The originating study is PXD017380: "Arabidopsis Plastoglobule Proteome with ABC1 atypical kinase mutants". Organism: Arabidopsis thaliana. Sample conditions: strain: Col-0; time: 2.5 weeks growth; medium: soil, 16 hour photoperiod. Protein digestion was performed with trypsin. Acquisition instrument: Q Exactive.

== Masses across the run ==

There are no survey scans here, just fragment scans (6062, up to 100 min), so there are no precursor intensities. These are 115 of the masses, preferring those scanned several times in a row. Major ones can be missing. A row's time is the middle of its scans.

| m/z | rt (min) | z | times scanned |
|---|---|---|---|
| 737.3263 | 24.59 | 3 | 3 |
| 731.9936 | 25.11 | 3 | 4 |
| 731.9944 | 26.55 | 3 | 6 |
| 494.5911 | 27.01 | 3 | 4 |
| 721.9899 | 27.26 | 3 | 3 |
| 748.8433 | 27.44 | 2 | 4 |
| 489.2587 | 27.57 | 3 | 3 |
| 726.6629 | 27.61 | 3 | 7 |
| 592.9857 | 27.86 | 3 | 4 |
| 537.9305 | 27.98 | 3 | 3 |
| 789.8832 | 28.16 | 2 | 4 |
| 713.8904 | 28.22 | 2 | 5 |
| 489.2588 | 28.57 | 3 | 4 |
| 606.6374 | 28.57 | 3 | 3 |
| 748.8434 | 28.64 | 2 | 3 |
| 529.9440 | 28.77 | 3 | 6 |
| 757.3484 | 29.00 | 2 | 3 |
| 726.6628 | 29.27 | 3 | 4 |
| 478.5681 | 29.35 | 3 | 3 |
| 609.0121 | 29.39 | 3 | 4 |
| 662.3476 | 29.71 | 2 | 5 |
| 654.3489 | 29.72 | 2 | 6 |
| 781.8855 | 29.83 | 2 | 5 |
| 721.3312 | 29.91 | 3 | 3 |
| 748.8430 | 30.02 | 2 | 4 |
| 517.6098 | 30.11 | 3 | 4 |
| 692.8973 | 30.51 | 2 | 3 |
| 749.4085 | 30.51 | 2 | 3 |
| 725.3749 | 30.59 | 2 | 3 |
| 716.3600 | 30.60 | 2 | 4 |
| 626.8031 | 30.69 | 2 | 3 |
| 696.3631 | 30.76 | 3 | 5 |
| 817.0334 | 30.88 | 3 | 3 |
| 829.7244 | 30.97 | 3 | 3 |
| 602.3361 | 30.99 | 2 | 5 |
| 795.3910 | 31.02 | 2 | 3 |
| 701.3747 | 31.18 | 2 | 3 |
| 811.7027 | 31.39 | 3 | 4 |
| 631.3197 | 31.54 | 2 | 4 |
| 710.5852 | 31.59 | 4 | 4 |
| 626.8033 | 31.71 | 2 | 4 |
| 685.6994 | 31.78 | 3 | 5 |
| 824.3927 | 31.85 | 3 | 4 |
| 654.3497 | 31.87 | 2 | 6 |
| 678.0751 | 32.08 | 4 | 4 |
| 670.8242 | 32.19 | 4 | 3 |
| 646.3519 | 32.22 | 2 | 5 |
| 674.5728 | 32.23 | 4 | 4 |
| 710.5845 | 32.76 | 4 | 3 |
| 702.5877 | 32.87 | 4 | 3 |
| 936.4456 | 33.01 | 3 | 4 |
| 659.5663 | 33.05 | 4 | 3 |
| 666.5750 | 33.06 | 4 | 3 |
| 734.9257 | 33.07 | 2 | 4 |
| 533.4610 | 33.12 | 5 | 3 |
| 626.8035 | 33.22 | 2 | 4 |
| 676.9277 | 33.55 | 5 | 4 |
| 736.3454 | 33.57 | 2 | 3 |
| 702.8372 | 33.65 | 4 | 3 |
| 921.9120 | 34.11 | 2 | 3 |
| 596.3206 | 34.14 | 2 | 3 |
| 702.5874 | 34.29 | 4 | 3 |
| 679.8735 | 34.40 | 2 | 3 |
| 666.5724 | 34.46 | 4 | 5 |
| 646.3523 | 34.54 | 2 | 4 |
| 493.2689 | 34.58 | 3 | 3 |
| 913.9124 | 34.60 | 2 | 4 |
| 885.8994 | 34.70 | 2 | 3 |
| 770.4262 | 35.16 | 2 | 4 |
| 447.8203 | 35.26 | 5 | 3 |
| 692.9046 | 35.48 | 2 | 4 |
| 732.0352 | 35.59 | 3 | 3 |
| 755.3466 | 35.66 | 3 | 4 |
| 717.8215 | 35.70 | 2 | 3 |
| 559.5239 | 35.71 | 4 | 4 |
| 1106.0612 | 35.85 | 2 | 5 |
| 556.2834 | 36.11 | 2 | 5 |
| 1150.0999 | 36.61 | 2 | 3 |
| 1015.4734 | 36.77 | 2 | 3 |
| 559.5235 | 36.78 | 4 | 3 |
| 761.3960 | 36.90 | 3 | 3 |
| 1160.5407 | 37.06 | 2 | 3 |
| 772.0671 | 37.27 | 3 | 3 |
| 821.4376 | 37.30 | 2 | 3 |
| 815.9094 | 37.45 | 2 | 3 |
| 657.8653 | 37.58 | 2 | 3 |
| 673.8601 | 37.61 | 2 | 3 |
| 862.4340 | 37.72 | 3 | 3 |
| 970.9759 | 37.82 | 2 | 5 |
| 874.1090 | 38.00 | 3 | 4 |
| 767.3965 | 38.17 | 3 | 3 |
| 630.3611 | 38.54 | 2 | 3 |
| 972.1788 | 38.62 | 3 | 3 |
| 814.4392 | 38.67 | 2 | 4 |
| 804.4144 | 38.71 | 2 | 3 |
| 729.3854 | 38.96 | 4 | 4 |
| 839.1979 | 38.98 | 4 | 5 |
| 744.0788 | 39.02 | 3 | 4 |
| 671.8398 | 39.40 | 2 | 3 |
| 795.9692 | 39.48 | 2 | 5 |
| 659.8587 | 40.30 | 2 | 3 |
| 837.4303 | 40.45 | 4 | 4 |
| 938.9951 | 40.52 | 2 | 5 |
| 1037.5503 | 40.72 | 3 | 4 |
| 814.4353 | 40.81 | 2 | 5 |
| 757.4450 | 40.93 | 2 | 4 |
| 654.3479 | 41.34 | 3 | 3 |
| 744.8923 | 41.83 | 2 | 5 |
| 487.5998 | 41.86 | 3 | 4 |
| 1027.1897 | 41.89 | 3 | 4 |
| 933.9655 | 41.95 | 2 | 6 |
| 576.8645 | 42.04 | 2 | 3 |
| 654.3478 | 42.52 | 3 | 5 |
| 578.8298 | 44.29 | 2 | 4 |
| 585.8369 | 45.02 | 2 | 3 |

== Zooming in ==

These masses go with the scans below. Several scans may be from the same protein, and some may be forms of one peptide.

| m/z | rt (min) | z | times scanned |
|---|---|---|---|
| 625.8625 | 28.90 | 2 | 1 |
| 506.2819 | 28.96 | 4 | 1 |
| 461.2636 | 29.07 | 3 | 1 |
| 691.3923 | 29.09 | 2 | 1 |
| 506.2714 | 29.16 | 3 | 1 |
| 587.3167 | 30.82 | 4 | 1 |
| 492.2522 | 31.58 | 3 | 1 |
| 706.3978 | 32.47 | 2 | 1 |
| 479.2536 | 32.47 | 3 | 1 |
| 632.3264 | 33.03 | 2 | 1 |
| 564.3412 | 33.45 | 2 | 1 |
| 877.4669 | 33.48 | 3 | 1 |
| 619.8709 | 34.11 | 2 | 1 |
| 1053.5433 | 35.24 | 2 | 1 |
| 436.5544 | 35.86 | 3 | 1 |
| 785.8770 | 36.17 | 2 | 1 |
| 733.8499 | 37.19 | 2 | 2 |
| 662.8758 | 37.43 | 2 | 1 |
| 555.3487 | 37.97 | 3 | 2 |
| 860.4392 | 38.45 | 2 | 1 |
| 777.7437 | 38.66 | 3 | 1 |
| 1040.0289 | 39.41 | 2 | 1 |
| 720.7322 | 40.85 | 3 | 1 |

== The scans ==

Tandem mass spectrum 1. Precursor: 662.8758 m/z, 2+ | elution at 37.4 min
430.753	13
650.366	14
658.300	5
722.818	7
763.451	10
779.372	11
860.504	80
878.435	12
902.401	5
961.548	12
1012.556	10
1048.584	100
Sequence: YLSTPLFQSIR (90%)
From: Cysteine synthase, mitochondrial (OASC, Q43725)
Marked peaks: y7(2+) (430.753), y5 (650.366), y6 (763.451), y7 (860.504), y8 (961.548), y9 (1048.584)

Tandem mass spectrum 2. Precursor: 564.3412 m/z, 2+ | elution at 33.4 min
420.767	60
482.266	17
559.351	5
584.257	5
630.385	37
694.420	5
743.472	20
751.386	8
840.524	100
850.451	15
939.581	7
Sequence: STVPIAAEVLK (99%)
From: Malate dehydrogenase, chloroplastic (At3g47520, Q9SN86)
Marked peaks: y8(2+) (420.767), internal PIAAE (482.266), y5 (559.351), y6 (630.385), y7 (743.472), y8 (840.524)

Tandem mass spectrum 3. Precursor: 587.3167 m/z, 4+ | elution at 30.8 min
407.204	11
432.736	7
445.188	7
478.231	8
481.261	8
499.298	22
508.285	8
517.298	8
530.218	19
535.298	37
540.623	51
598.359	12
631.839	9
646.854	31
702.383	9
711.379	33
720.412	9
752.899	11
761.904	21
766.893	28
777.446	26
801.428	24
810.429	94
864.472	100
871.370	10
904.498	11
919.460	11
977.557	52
Sequence: TQVIGVEPTESDILSGGKPGPHK (90%)
From: Cysteine synthase, mitochondrial (OASC, Q43725)
Marked peaks: y9(2+) (432.736), b5 (499.298), y5 (535.298), y16(3+) (540.623), b6 (598.359), y13(2+) (646.854), y14-18(2+) (702.383), y14(2+) (711.379), y7 (720.412), y15-18(2+) (752.899), y15(2+) (761.904), y8 (777.446), y16-18(2+) (801.428), y16(2+) (810.429), y9 (864.472), y10 (977.557)

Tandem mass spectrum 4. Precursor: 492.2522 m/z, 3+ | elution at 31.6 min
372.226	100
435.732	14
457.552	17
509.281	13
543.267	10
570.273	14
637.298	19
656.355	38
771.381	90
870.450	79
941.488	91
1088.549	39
Sequence: VSEAFAVDFHPGAK (99%)
From: Serine acetyltransferase 3, mitochondrial (SAT3, Q39218)
Marked peaks: y4 (372.226), y8(2+) (435.732), y5 (509.281), y6 (656.355), y7 (771.381), y8 (870.450), y9 (941.488), y10 (1088.549)

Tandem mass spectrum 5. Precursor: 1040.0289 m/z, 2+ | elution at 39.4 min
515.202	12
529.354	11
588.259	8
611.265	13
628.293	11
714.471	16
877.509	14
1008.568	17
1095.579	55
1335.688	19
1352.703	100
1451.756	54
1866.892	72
Sequence: VIGDNEVEQSMYGQLVLGK (90%)
From: At5g45170 (At5g45170, Q6NMA9)
Marked peaks: b6-17 (611.265), b6 (628.293), y8 (877.509), y9 (1008.568), y10 (1095.579), y12-17 (1335.688), y12 (1352.703), y13 (1451.756), y17 (1866.892)

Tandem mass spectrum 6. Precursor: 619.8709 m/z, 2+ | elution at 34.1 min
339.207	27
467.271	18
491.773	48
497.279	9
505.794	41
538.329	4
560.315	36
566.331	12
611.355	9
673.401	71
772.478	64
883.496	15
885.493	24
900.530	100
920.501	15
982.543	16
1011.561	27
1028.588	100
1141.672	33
Sequence: PLQQVLANSLR (99%)
From: ACT domain-containing protein ACR11 (ACR11, Q9FZ47)
Marked peaks: b3 (339.207), y9-18(2+) (505.794), y5 (560.315), b5 (566.331), precursor-17(2+) (611.355), y6 (673.401), y7 (772.478), y8-17 (883.496), y8 (900.530), y9-17 (1011.561), y9 (1028.588), y10 (1141.672)

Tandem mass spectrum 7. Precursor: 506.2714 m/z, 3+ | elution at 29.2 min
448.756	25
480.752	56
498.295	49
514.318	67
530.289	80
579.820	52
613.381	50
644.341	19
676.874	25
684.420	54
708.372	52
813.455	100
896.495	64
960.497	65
Sequence: TGAEVVM(ox)EAVNKPR (90%)
From: Phosphatase IMPL1, chloroplastic (IMPL1, Q94F00)
Marked peaks: y8-64(2+) (448.756), y8(2+) (480.752), y9(2+) (530.289), y10(2+) (579.820), y5 (613.381), y11(2+) (644.341), y6 (684.420), y13(2+) (708.372), y7 (813.455), y8-64 (896.495), y8 (960.497)

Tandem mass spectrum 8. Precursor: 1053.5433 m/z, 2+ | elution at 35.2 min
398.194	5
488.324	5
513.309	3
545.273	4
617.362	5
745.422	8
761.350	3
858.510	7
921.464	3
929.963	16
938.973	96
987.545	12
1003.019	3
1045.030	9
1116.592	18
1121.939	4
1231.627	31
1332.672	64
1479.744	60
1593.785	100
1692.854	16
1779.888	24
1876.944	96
Sequence: TKPSVNFTDEEIQELTVR (99%)
From: Malate dehydrogenase, chloroplastic (At3g47520, Q9SN86)
Marked peaks: y4 (488.324), b5 (513.309), internal PSVNF (545.273), y5 (617.362), y6 (745.422), y7 (858.510), y16-18(2+) (929.963), y16(2+) (938.973), y8 (987.545), y17(2+) (1003.019), precursor-17(2+) (1045.030), y9 (1116.592), y10 (1231.627), y11 (1332.672), y12 (1479.744), y13 (1593.785), y14 (1692.854), y15 (1779.888), y16 (1876.944)

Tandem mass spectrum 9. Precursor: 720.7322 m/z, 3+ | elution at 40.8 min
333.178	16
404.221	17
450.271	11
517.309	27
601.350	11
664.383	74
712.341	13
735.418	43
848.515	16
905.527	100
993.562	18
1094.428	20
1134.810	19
Sequence: SVLVEPTSGNTGIGLAFIAASR (90%)
From: Cysteine synthase, mitochondrial (OASC, Q43725)
Marked peaks: y4 (404.221), y5 (517.309), y6 (664.383), y7 (735.418), y8 (848.515), y9 (905.527)

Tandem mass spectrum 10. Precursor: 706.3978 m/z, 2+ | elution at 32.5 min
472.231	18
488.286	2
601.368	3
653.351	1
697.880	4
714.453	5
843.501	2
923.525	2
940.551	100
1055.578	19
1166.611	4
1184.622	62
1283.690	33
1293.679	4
Sequence: KVEDPELLEAIR (99%)
From: ACT domain-containing protein ACR11 (ACR11, Q9FZ47)
Marked peaks: y4 (488.286), y5 (601.368), internal PELLEA (653.351), precursor-17(2+) (697.880), y6 (714.453), y7 (843.501), y8-17 (923.525), y8 (940.551), y9 (1055.578), y10-18 (1166.611), y10 (1184.622), y11 (1283.690)

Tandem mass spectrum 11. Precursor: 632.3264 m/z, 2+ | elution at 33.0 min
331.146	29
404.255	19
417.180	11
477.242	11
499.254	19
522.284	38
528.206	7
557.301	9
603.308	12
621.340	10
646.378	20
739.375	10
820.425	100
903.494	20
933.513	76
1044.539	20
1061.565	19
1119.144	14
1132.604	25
Sequence: MAQLC(pam)ELTGVK (90%)
From: hypothetical protein (AT9943_LOCUS7852, A0A7G2EEC1)
Marked peaks: b3 (331.146), y4 (404.255), internal LC(pam)E (417.180), y9-18(2+) (522.284), y6 (646.378), y7 (820.425), y8 (933.513), y9-17 (1044.539), y9 (1061.565), y10 (1132.604)

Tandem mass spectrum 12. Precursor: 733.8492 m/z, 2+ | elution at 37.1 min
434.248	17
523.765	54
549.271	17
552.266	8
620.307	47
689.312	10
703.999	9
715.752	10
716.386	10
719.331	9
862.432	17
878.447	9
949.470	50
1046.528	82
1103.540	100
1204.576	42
Sequence: DFTGPSELADC(pam)LK (75%)
From: Malate dehydrogenase, chloroplastic (At3g47520, Q9SN86), if the peptide is right
Marked peaks: y3 (434.248), y9(2+) (523.765), y4 (549.271), y10(2+) (552.266), y5 (620.307), y7 (862.432), y8 (949.470), y9 (1046.528), y10 (1103.540), y11 (1204.576)

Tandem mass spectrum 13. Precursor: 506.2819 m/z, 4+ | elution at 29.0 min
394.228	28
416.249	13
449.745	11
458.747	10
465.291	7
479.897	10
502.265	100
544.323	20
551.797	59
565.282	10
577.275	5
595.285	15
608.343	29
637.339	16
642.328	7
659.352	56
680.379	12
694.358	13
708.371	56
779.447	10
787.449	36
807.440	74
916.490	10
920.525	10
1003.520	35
Sequence: ITLHGDAVLVSEKDQAAVR (99%)
From: Non-canonical heme oxygenase HOZ, chloroplastic (HOZ, Q8LDU1)
Marked peaks: y7(2+) (394.228), y8-18(2+) (449.745), y8(2+) (458.747), b4 (465.291), y9(2+) (502.265), y5 (544.323), y10(2+) (551.797), y11(2+) (608.343), b6 (637.339), y6-17 (642.328), y6 (659.352), a7 (680.379), b7 (708.371), a8 (779.447), y7 (787.449), b8 (807.440), y8 (916.490), b9 (920.525), y9 (1003.520)

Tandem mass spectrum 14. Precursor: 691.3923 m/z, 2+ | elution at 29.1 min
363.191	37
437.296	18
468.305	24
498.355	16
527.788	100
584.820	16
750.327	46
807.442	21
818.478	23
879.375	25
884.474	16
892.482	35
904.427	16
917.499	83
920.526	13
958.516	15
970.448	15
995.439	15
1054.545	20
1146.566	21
Relative to scan 13, the neutral mass is about 640.33 Da lighter. Shared peaks include scan 13's b8 and b9. Moved by the same mass: that scan's y9 to 363.191 (y3 here).
Sequence: ITLHGDAVLVSEK (90%)
From: Non-canonical heme oxygenase HOZ, chloroplastic (HOZ, Q8LDU1)
Marked peaks: y3 (363.191), y10(2+) (527.788), b8 (807.442), y9 (917.499), b9 (920.526)

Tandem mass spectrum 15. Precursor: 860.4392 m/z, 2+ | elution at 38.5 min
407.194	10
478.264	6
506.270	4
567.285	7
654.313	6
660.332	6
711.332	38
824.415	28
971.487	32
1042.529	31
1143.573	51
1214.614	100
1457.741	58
Sequence: YVSGVATAFLGSGEFSK (99%)
From: Non-canonical heme oxygenase HOZ, chloroplastic (HOZ, Q8LDU1)
Marked peaks: b4 (407.194), b5 (506.270), y5 (567.285), y6 (654.313), b7-18 (660.332), y7 (711.332), y8 (824.415), y9 (971.487), y10 (1042.529), y11 (1143.573), y12 (1214.614), y15 (1457.741)

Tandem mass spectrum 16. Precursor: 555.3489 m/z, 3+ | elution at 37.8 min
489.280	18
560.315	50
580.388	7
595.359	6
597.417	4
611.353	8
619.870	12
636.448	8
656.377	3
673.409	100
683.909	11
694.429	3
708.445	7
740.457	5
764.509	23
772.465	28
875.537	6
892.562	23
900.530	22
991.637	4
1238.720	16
Compared with scan 6, the neutral mass is about 425.30 Da heavier. Recurring here: scan 6's y5, y6, y7 and y8. Shifted by that mass: scan 6's b3 to 764.509 (b7 here), b5 to 991.637 (b9 here).
Sequence: ALIKPLQQVLANSLR (99%)
From: ACT domain-containing protein ACR11 (ACR11, Q9FZ47)
Marked peaks: y4 (489.280), y5 (560.315), y11-17(2+) (611.353), y11(2+) (619.870), b6 (636.448), y6-17 (656.377), y6 (673.409), y12(2+) (683.909), y13(2+) (740.457), b7 (764.509), y7 (772.465), b8-17 (875.537), b8 (892.562), y8 (900.530), b9 (991.637), y11 (1238.720)

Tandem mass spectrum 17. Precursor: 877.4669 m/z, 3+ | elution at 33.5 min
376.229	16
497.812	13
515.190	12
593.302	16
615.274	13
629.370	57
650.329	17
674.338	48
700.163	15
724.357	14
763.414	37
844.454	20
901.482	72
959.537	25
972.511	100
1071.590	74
Sequence: AAAEHIGLPVNNC(cam)VLVAGSQPGVSAAK (90%)
From: At5g45170 (At5g45170, Q6NMA9)
Marked peaks: y4 (376.229), b6 (593.302), y7 (629.370), b7 (650.329), b13(2+) (674.338), b8 (763.414), y9 (844.454), y10 (901.482), b10 (959.537), y11 (972.511), y12 (1071.590)

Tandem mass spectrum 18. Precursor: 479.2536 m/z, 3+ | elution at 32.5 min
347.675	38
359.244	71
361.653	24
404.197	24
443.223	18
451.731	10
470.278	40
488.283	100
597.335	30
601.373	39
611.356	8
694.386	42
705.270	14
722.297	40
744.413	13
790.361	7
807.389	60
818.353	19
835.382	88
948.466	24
Sequence: KVEDPELLEAIR + an aluminium ion in place of three protons (+23.958 Da) (site open) (40%)
From: ACT domain-containing protein ACR11 (ACR11, Q9FZ47), if the peptide is right
Marked peaks: y3 (359.244), b6(2+) (361.653), y4-18 (470.278), y4 (488.283), y5 (601.373), b6-17 (705.270), b6 (722.297), a7 (807.389), b7-17 (818.353), b7 (835.382), b8 (948.466)

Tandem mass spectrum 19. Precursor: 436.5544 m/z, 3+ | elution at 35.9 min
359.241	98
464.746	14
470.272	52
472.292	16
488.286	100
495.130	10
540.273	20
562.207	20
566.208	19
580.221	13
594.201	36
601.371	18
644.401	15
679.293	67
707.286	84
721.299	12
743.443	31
Sequence: VEDPELLEAIR with an aluminium ion in place of three protons (+23.958 Da) (unlocalised) (90%)
From: ACT domain-containing protein ACR11 (ACR11, Q9FZ47)
Marked peaks: y3 (359.241), y4-18 (470.272), y4 (488.286), internal ED(al)PE (495.130), y9(2+) (540.273), a5 (566.208), b5 (594.201), y5 (601.371), a6 (679.293), b6 (707.286)

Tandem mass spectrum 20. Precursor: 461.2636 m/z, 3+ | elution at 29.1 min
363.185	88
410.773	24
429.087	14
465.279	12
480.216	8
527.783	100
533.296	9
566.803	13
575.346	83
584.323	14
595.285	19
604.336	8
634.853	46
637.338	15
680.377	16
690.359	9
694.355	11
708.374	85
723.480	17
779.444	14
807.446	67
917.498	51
The same neutral mass as scan 14, in a different charge state and at about the same time. Recurring here: that scan's b8, y3, y9 and y10(2+).
Sequence: ITLHGDAVLVSEK (99%)
From: Non-canonical heme oxygenase HOZ, chloroplastic (HOZ, Q8LDU1)
Marked peaks: y3 (363.185), b4 (465.279), y10(2+) (527.783), y5 (575.346), y11(2+) (584.323), y12(2+) (634.853), b6 (637.338), a7 (680.377), b7-18 (690.359), b7 (708.374), a8 (779.444), b8 (807.446), y9 (917.498)

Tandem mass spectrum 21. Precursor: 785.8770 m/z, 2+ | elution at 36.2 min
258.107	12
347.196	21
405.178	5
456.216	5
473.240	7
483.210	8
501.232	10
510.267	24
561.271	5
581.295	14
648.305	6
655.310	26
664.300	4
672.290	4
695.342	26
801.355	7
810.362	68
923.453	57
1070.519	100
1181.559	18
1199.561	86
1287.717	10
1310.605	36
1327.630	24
Sequence: SGVQEFIDNAYAEK (99%)
From: At5g45170 (At5g45170, Q6NMA9)
Marked peaks: y3 (347.196), internal QEF (405.178), a5 (473.240), b5 (501.232), y5 (581.295), b6 (648.305), y11-18(2+) (655.310), y11(2+) (664.300), y6 (695.342), y7 (810.362), y8 (923.453), y9 (1070.519), y10-18 (1181.559), y10 (1199.561), y11-17 (1310.605), y11 (1327.630)

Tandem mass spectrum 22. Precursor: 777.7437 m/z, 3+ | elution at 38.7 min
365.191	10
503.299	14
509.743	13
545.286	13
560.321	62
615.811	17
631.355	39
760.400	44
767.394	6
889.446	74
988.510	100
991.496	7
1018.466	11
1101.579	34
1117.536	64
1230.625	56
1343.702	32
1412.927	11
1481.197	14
Sequence: LKPW(diox)DM(ox)AAGVLIVEEAGGAVTR (30%)
From: Phosphatase IMPL1, chloroplastic (IMPL1, Q94F00), if the peptide is right
Marked peaks: y5 (503.299), b9(2+) (509.743), y6 (560.321), b11(2+) (615.811), y7 (631.355), y8 (760.400), y9 (889.446), y10 (988.510), b9 (1018.466), y11 (1101.579), b10 (1117.536), b11 (1230.625), b12 (1343.702)

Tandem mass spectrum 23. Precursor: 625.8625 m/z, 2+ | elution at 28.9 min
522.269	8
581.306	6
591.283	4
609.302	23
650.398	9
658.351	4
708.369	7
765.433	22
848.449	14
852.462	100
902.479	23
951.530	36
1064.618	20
Sequence: SVLVSN(deam)GVLHPK (95%)
From: Phosphatase IMPL1, chloroplastic (IMPL1, Q94F00)
Marked peaks: y6 (650.398), b7 (658.351), y7 (765.433), y8 (852.462), y9 (951.530), y10 (1064.618)

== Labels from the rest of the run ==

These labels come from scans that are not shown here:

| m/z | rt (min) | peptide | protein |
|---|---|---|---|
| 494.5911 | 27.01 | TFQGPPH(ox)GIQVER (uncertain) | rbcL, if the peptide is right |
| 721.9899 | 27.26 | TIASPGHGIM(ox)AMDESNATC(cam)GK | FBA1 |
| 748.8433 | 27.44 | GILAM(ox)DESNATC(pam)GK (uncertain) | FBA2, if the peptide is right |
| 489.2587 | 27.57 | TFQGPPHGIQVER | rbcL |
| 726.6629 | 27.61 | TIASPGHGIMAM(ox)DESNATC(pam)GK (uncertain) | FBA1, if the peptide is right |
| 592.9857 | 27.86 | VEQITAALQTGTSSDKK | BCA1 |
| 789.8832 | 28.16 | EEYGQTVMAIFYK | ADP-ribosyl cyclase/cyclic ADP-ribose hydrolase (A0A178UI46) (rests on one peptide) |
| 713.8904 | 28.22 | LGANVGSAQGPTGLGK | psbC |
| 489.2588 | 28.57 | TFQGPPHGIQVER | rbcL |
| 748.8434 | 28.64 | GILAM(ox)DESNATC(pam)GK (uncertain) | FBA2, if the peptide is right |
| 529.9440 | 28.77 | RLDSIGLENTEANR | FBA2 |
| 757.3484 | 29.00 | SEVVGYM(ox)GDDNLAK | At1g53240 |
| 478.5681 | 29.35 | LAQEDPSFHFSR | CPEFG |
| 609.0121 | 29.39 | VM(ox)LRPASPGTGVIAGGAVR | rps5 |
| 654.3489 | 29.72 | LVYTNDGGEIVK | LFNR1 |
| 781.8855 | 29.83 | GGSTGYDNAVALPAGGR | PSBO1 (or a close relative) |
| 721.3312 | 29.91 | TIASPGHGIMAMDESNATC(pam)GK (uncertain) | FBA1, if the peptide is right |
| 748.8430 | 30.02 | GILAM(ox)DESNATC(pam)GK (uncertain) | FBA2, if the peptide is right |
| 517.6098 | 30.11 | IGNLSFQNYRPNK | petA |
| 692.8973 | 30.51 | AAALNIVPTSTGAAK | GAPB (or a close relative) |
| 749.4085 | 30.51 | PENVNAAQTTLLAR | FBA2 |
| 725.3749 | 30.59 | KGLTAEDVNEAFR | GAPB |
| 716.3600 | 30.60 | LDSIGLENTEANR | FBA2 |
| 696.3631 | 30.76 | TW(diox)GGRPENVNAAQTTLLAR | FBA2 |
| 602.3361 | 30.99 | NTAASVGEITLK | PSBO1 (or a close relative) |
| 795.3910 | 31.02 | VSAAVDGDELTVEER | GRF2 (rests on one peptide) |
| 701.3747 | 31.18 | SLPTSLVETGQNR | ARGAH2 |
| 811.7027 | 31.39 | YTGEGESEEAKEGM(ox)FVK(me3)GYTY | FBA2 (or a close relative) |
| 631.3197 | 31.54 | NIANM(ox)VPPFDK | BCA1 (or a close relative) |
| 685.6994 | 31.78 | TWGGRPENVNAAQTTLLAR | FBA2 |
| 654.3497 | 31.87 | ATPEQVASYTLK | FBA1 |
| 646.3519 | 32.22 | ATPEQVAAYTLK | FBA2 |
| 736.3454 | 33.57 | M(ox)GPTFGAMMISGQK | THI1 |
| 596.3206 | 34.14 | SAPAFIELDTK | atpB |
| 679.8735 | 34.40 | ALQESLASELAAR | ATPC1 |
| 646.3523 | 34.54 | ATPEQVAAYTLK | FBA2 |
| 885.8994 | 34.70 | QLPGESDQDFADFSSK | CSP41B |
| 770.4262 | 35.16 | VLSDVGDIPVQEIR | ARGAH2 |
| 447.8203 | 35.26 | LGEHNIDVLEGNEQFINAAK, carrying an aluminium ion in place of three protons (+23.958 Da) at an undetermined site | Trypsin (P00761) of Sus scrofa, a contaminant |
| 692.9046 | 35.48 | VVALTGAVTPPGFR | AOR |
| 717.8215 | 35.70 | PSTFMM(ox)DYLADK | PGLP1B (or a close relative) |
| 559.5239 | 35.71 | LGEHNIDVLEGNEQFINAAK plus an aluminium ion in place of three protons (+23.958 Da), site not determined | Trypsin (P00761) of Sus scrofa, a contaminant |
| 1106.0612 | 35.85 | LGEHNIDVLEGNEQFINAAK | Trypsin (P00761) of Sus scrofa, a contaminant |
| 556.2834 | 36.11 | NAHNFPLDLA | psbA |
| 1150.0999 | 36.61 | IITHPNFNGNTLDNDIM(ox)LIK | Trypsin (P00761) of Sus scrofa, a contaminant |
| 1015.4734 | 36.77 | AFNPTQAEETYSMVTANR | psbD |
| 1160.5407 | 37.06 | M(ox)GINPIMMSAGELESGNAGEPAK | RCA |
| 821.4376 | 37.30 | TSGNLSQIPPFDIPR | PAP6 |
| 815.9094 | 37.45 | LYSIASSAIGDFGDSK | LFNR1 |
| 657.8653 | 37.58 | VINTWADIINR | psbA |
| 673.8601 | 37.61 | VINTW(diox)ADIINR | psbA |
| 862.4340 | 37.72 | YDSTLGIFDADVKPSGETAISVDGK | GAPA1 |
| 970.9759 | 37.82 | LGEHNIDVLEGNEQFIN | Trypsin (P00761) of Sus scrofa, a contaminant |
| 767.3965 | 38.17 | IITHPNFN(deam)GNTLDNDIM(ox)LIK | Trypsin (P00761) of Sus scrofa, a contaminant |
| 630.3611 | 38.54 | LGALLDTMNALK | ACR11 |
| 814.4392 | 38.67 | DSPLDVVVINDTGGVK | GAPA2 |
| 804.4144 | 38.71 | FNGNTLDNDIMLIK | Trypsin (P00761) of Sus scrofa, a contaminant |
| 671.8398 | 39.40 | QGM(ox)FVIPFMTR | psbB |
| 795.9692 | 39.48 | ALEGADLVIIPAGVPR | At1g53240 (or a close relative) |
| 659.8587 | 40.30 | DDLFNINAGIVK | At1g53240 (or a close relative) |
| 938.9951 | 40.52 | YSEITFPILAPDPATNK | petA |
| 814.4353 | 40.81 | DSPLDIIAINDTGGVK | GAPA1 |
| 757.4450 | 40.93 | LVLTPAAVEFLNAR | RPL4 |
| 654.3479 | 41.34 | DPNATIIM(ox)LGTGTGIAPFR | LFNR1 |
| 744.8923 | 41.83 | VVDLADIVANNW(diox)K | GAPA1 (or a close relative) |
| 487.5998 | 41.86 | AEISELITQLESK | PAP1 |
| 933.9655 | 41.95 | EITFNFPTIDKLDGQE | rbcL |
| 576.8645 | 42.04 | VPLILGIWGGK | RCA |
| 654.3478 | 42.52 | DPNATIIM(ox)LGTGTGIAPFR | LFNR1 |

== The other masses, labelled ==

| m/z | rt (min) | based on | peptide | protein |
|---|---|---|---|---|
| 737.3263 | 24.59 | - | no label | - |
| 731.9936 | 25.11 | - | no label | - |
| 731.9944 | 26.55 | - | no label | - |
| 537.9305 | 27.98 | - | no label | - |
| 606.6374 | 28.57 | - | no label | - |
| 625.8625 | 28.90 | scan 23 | SVLVSN(deam)GVLHPK | IMPL1 |
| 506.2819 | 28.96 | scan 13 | ITLHGDAVLVSEKDQAAVR | HOZ |
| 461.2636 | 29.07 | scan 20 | ITLHGDAVLVSEK | HOZ |
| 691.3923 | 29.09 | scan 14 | ITLHGDAVLVSEK | HOZ |
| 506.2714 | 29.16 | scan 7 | TGAEVVM(ox)EAVNKPR | IMPL1 |
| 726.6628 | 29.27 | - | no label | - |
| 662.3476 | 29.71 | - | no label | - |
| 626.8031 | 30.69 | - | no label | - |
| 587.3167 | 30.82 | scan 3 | TQVIGVEPTESDILSGGKPGPHK | OASC |
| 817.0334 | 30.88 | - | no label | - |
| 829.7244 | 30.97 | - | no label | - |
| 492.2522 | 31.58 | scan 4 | VSEAFAVDFHPGAK | SAT3 |
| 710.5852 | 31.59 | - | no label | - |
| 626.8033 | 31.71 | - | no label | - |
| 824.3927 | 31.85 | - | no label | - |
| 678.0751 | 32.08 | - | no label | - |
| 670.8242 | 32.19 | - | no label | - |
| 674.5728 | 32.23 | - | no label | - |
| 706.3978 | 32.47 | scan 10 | KVEDPELLEAIR | ACR11 |
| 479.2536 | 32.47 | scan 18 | KVEDPELLEAIR + an aluminium ion in place of three protons (+23.958 Da) (site open) (only a guess) | ACR11, if the peptide is right |
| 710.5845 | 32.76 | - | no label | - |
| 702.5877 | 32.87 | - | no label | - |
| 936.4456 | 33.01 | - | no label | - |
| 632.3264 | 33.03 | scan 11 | MAQLC(pam)ELTGVK | hypothetical protein (A0A7G2EEC1) |
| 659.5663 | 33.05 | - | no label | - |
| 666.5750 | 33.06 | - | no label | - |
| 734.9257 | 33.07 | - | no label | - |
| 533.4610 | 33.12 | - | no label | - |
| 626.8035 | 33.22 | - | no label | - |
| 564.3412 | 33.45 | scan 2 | STVPIAAEVLK | At3g47520 |
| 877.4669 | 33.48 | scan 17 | AAAEHIGLPVNNC(cam)VLVAGSQPGVSAAK | At5g45170 (Q6NMA9) |
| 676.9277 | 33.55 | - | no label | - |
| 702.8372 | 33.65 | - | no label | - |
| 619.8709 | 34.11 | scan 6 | PLQQVLANSLR | ACR11 |
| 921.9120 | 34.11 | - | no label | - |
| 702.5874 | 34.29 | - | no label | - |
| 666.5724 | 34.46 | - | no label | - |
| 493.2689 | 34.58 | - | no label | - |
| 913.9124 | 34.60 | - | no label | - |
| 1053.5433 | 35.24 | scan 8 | TKPSVNFTDEEIQELTVR | At3g47520 |
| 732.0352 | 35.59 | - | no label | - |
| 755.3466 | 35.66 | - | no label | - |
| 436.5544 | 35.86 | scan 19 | VEDPELLEAIR, carrying an aluminium ion in place of three protons (+23.958 Da) at an undetermined site | ACR11 |
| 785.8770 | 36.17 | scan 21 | SGVQEFIDNAYAEK | At5g45170 (Q6NMA9) |
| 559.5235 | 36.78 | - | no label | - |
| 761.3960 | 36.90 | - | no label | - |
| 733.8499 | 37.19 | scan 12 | DFTGPSELADC(pam)LK (uncertain) | At3g47520, if the peptide is right |
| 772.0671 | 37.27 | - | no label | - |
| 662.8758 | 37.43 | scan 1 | YLSTPLFQSIR | OASC |
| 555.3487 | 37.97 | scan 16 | ALIKPLQQVLANSLR | ACR11 |
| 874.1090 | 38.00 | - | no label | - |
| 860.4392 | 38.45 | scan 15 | YVSGVATAFLGSGEFSK | HOZ |
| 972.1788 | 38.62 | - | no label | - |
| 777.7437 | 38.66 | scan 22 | LKPW(diox)DM(ox)AAGVLIVEEAGGAVTR (only a guess) | IMPL1, if the peptide is right |
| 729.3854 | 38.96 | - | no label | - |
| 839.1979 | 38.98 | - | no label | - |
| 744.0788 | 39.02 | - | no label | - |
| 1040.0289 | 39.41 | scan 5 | VIGDNEVEQSMYGQLVLGK | At5g45170 (Q6NMA9) |
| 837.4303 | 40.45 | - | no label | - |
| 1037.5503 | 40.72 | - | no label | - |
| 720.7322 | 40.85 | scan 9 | SVLVEPTSGNTGIGLAFIAASR | OASC |
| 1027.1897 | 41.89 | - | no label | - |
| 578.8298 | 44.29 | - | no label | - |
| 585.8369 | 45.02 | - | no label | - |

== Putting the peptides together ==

- Scans 1, 3 and 9: 3 peptides of Cysteine synthase, mitochondrial (OASC, Q43725). These scans cover residues 176-197, 308-330 and 410-420 of its 430 residues.
- Scans 2 and 8: 2 peptides of Malate dehydrogenase, chloroplastic (At3g47520, Q9SN86). These scans cover residues 204-214 and 270-287 of its 403 residues. Scan 12 may belong here too.
- Scans 5, 17 and 21: 3 peptides of At5g45170 (At5g45170, Q6NMA9). These scans cover residues 180-193, 227-245 and 301-327 of its 372 residues.
- Scans 6, 10, 16 and 19: 4 peptides of ACT domain-containing protein ACR11 (ACR11, Q9FZ47). These scans cover residues 150-161 and 263-277 of its 290 residues. Scan 18 may belong here too.
- Scans 7 and 23: 2 peptides of Phosphatase IMPL1, chloroplastic (IMPL1, Q94F00). These scans cover residues 97-110 and 328-339 of its 371 residues. Scan 22 may belong here too.
- Scans 13, 14, 15 and 20: 3 peptides of Non-canonical heme oxygenase HOZ, chloroplastic (HOZ, Q8LDU1). These scans cover residues 161-179 and 209-225 of its 321 residues.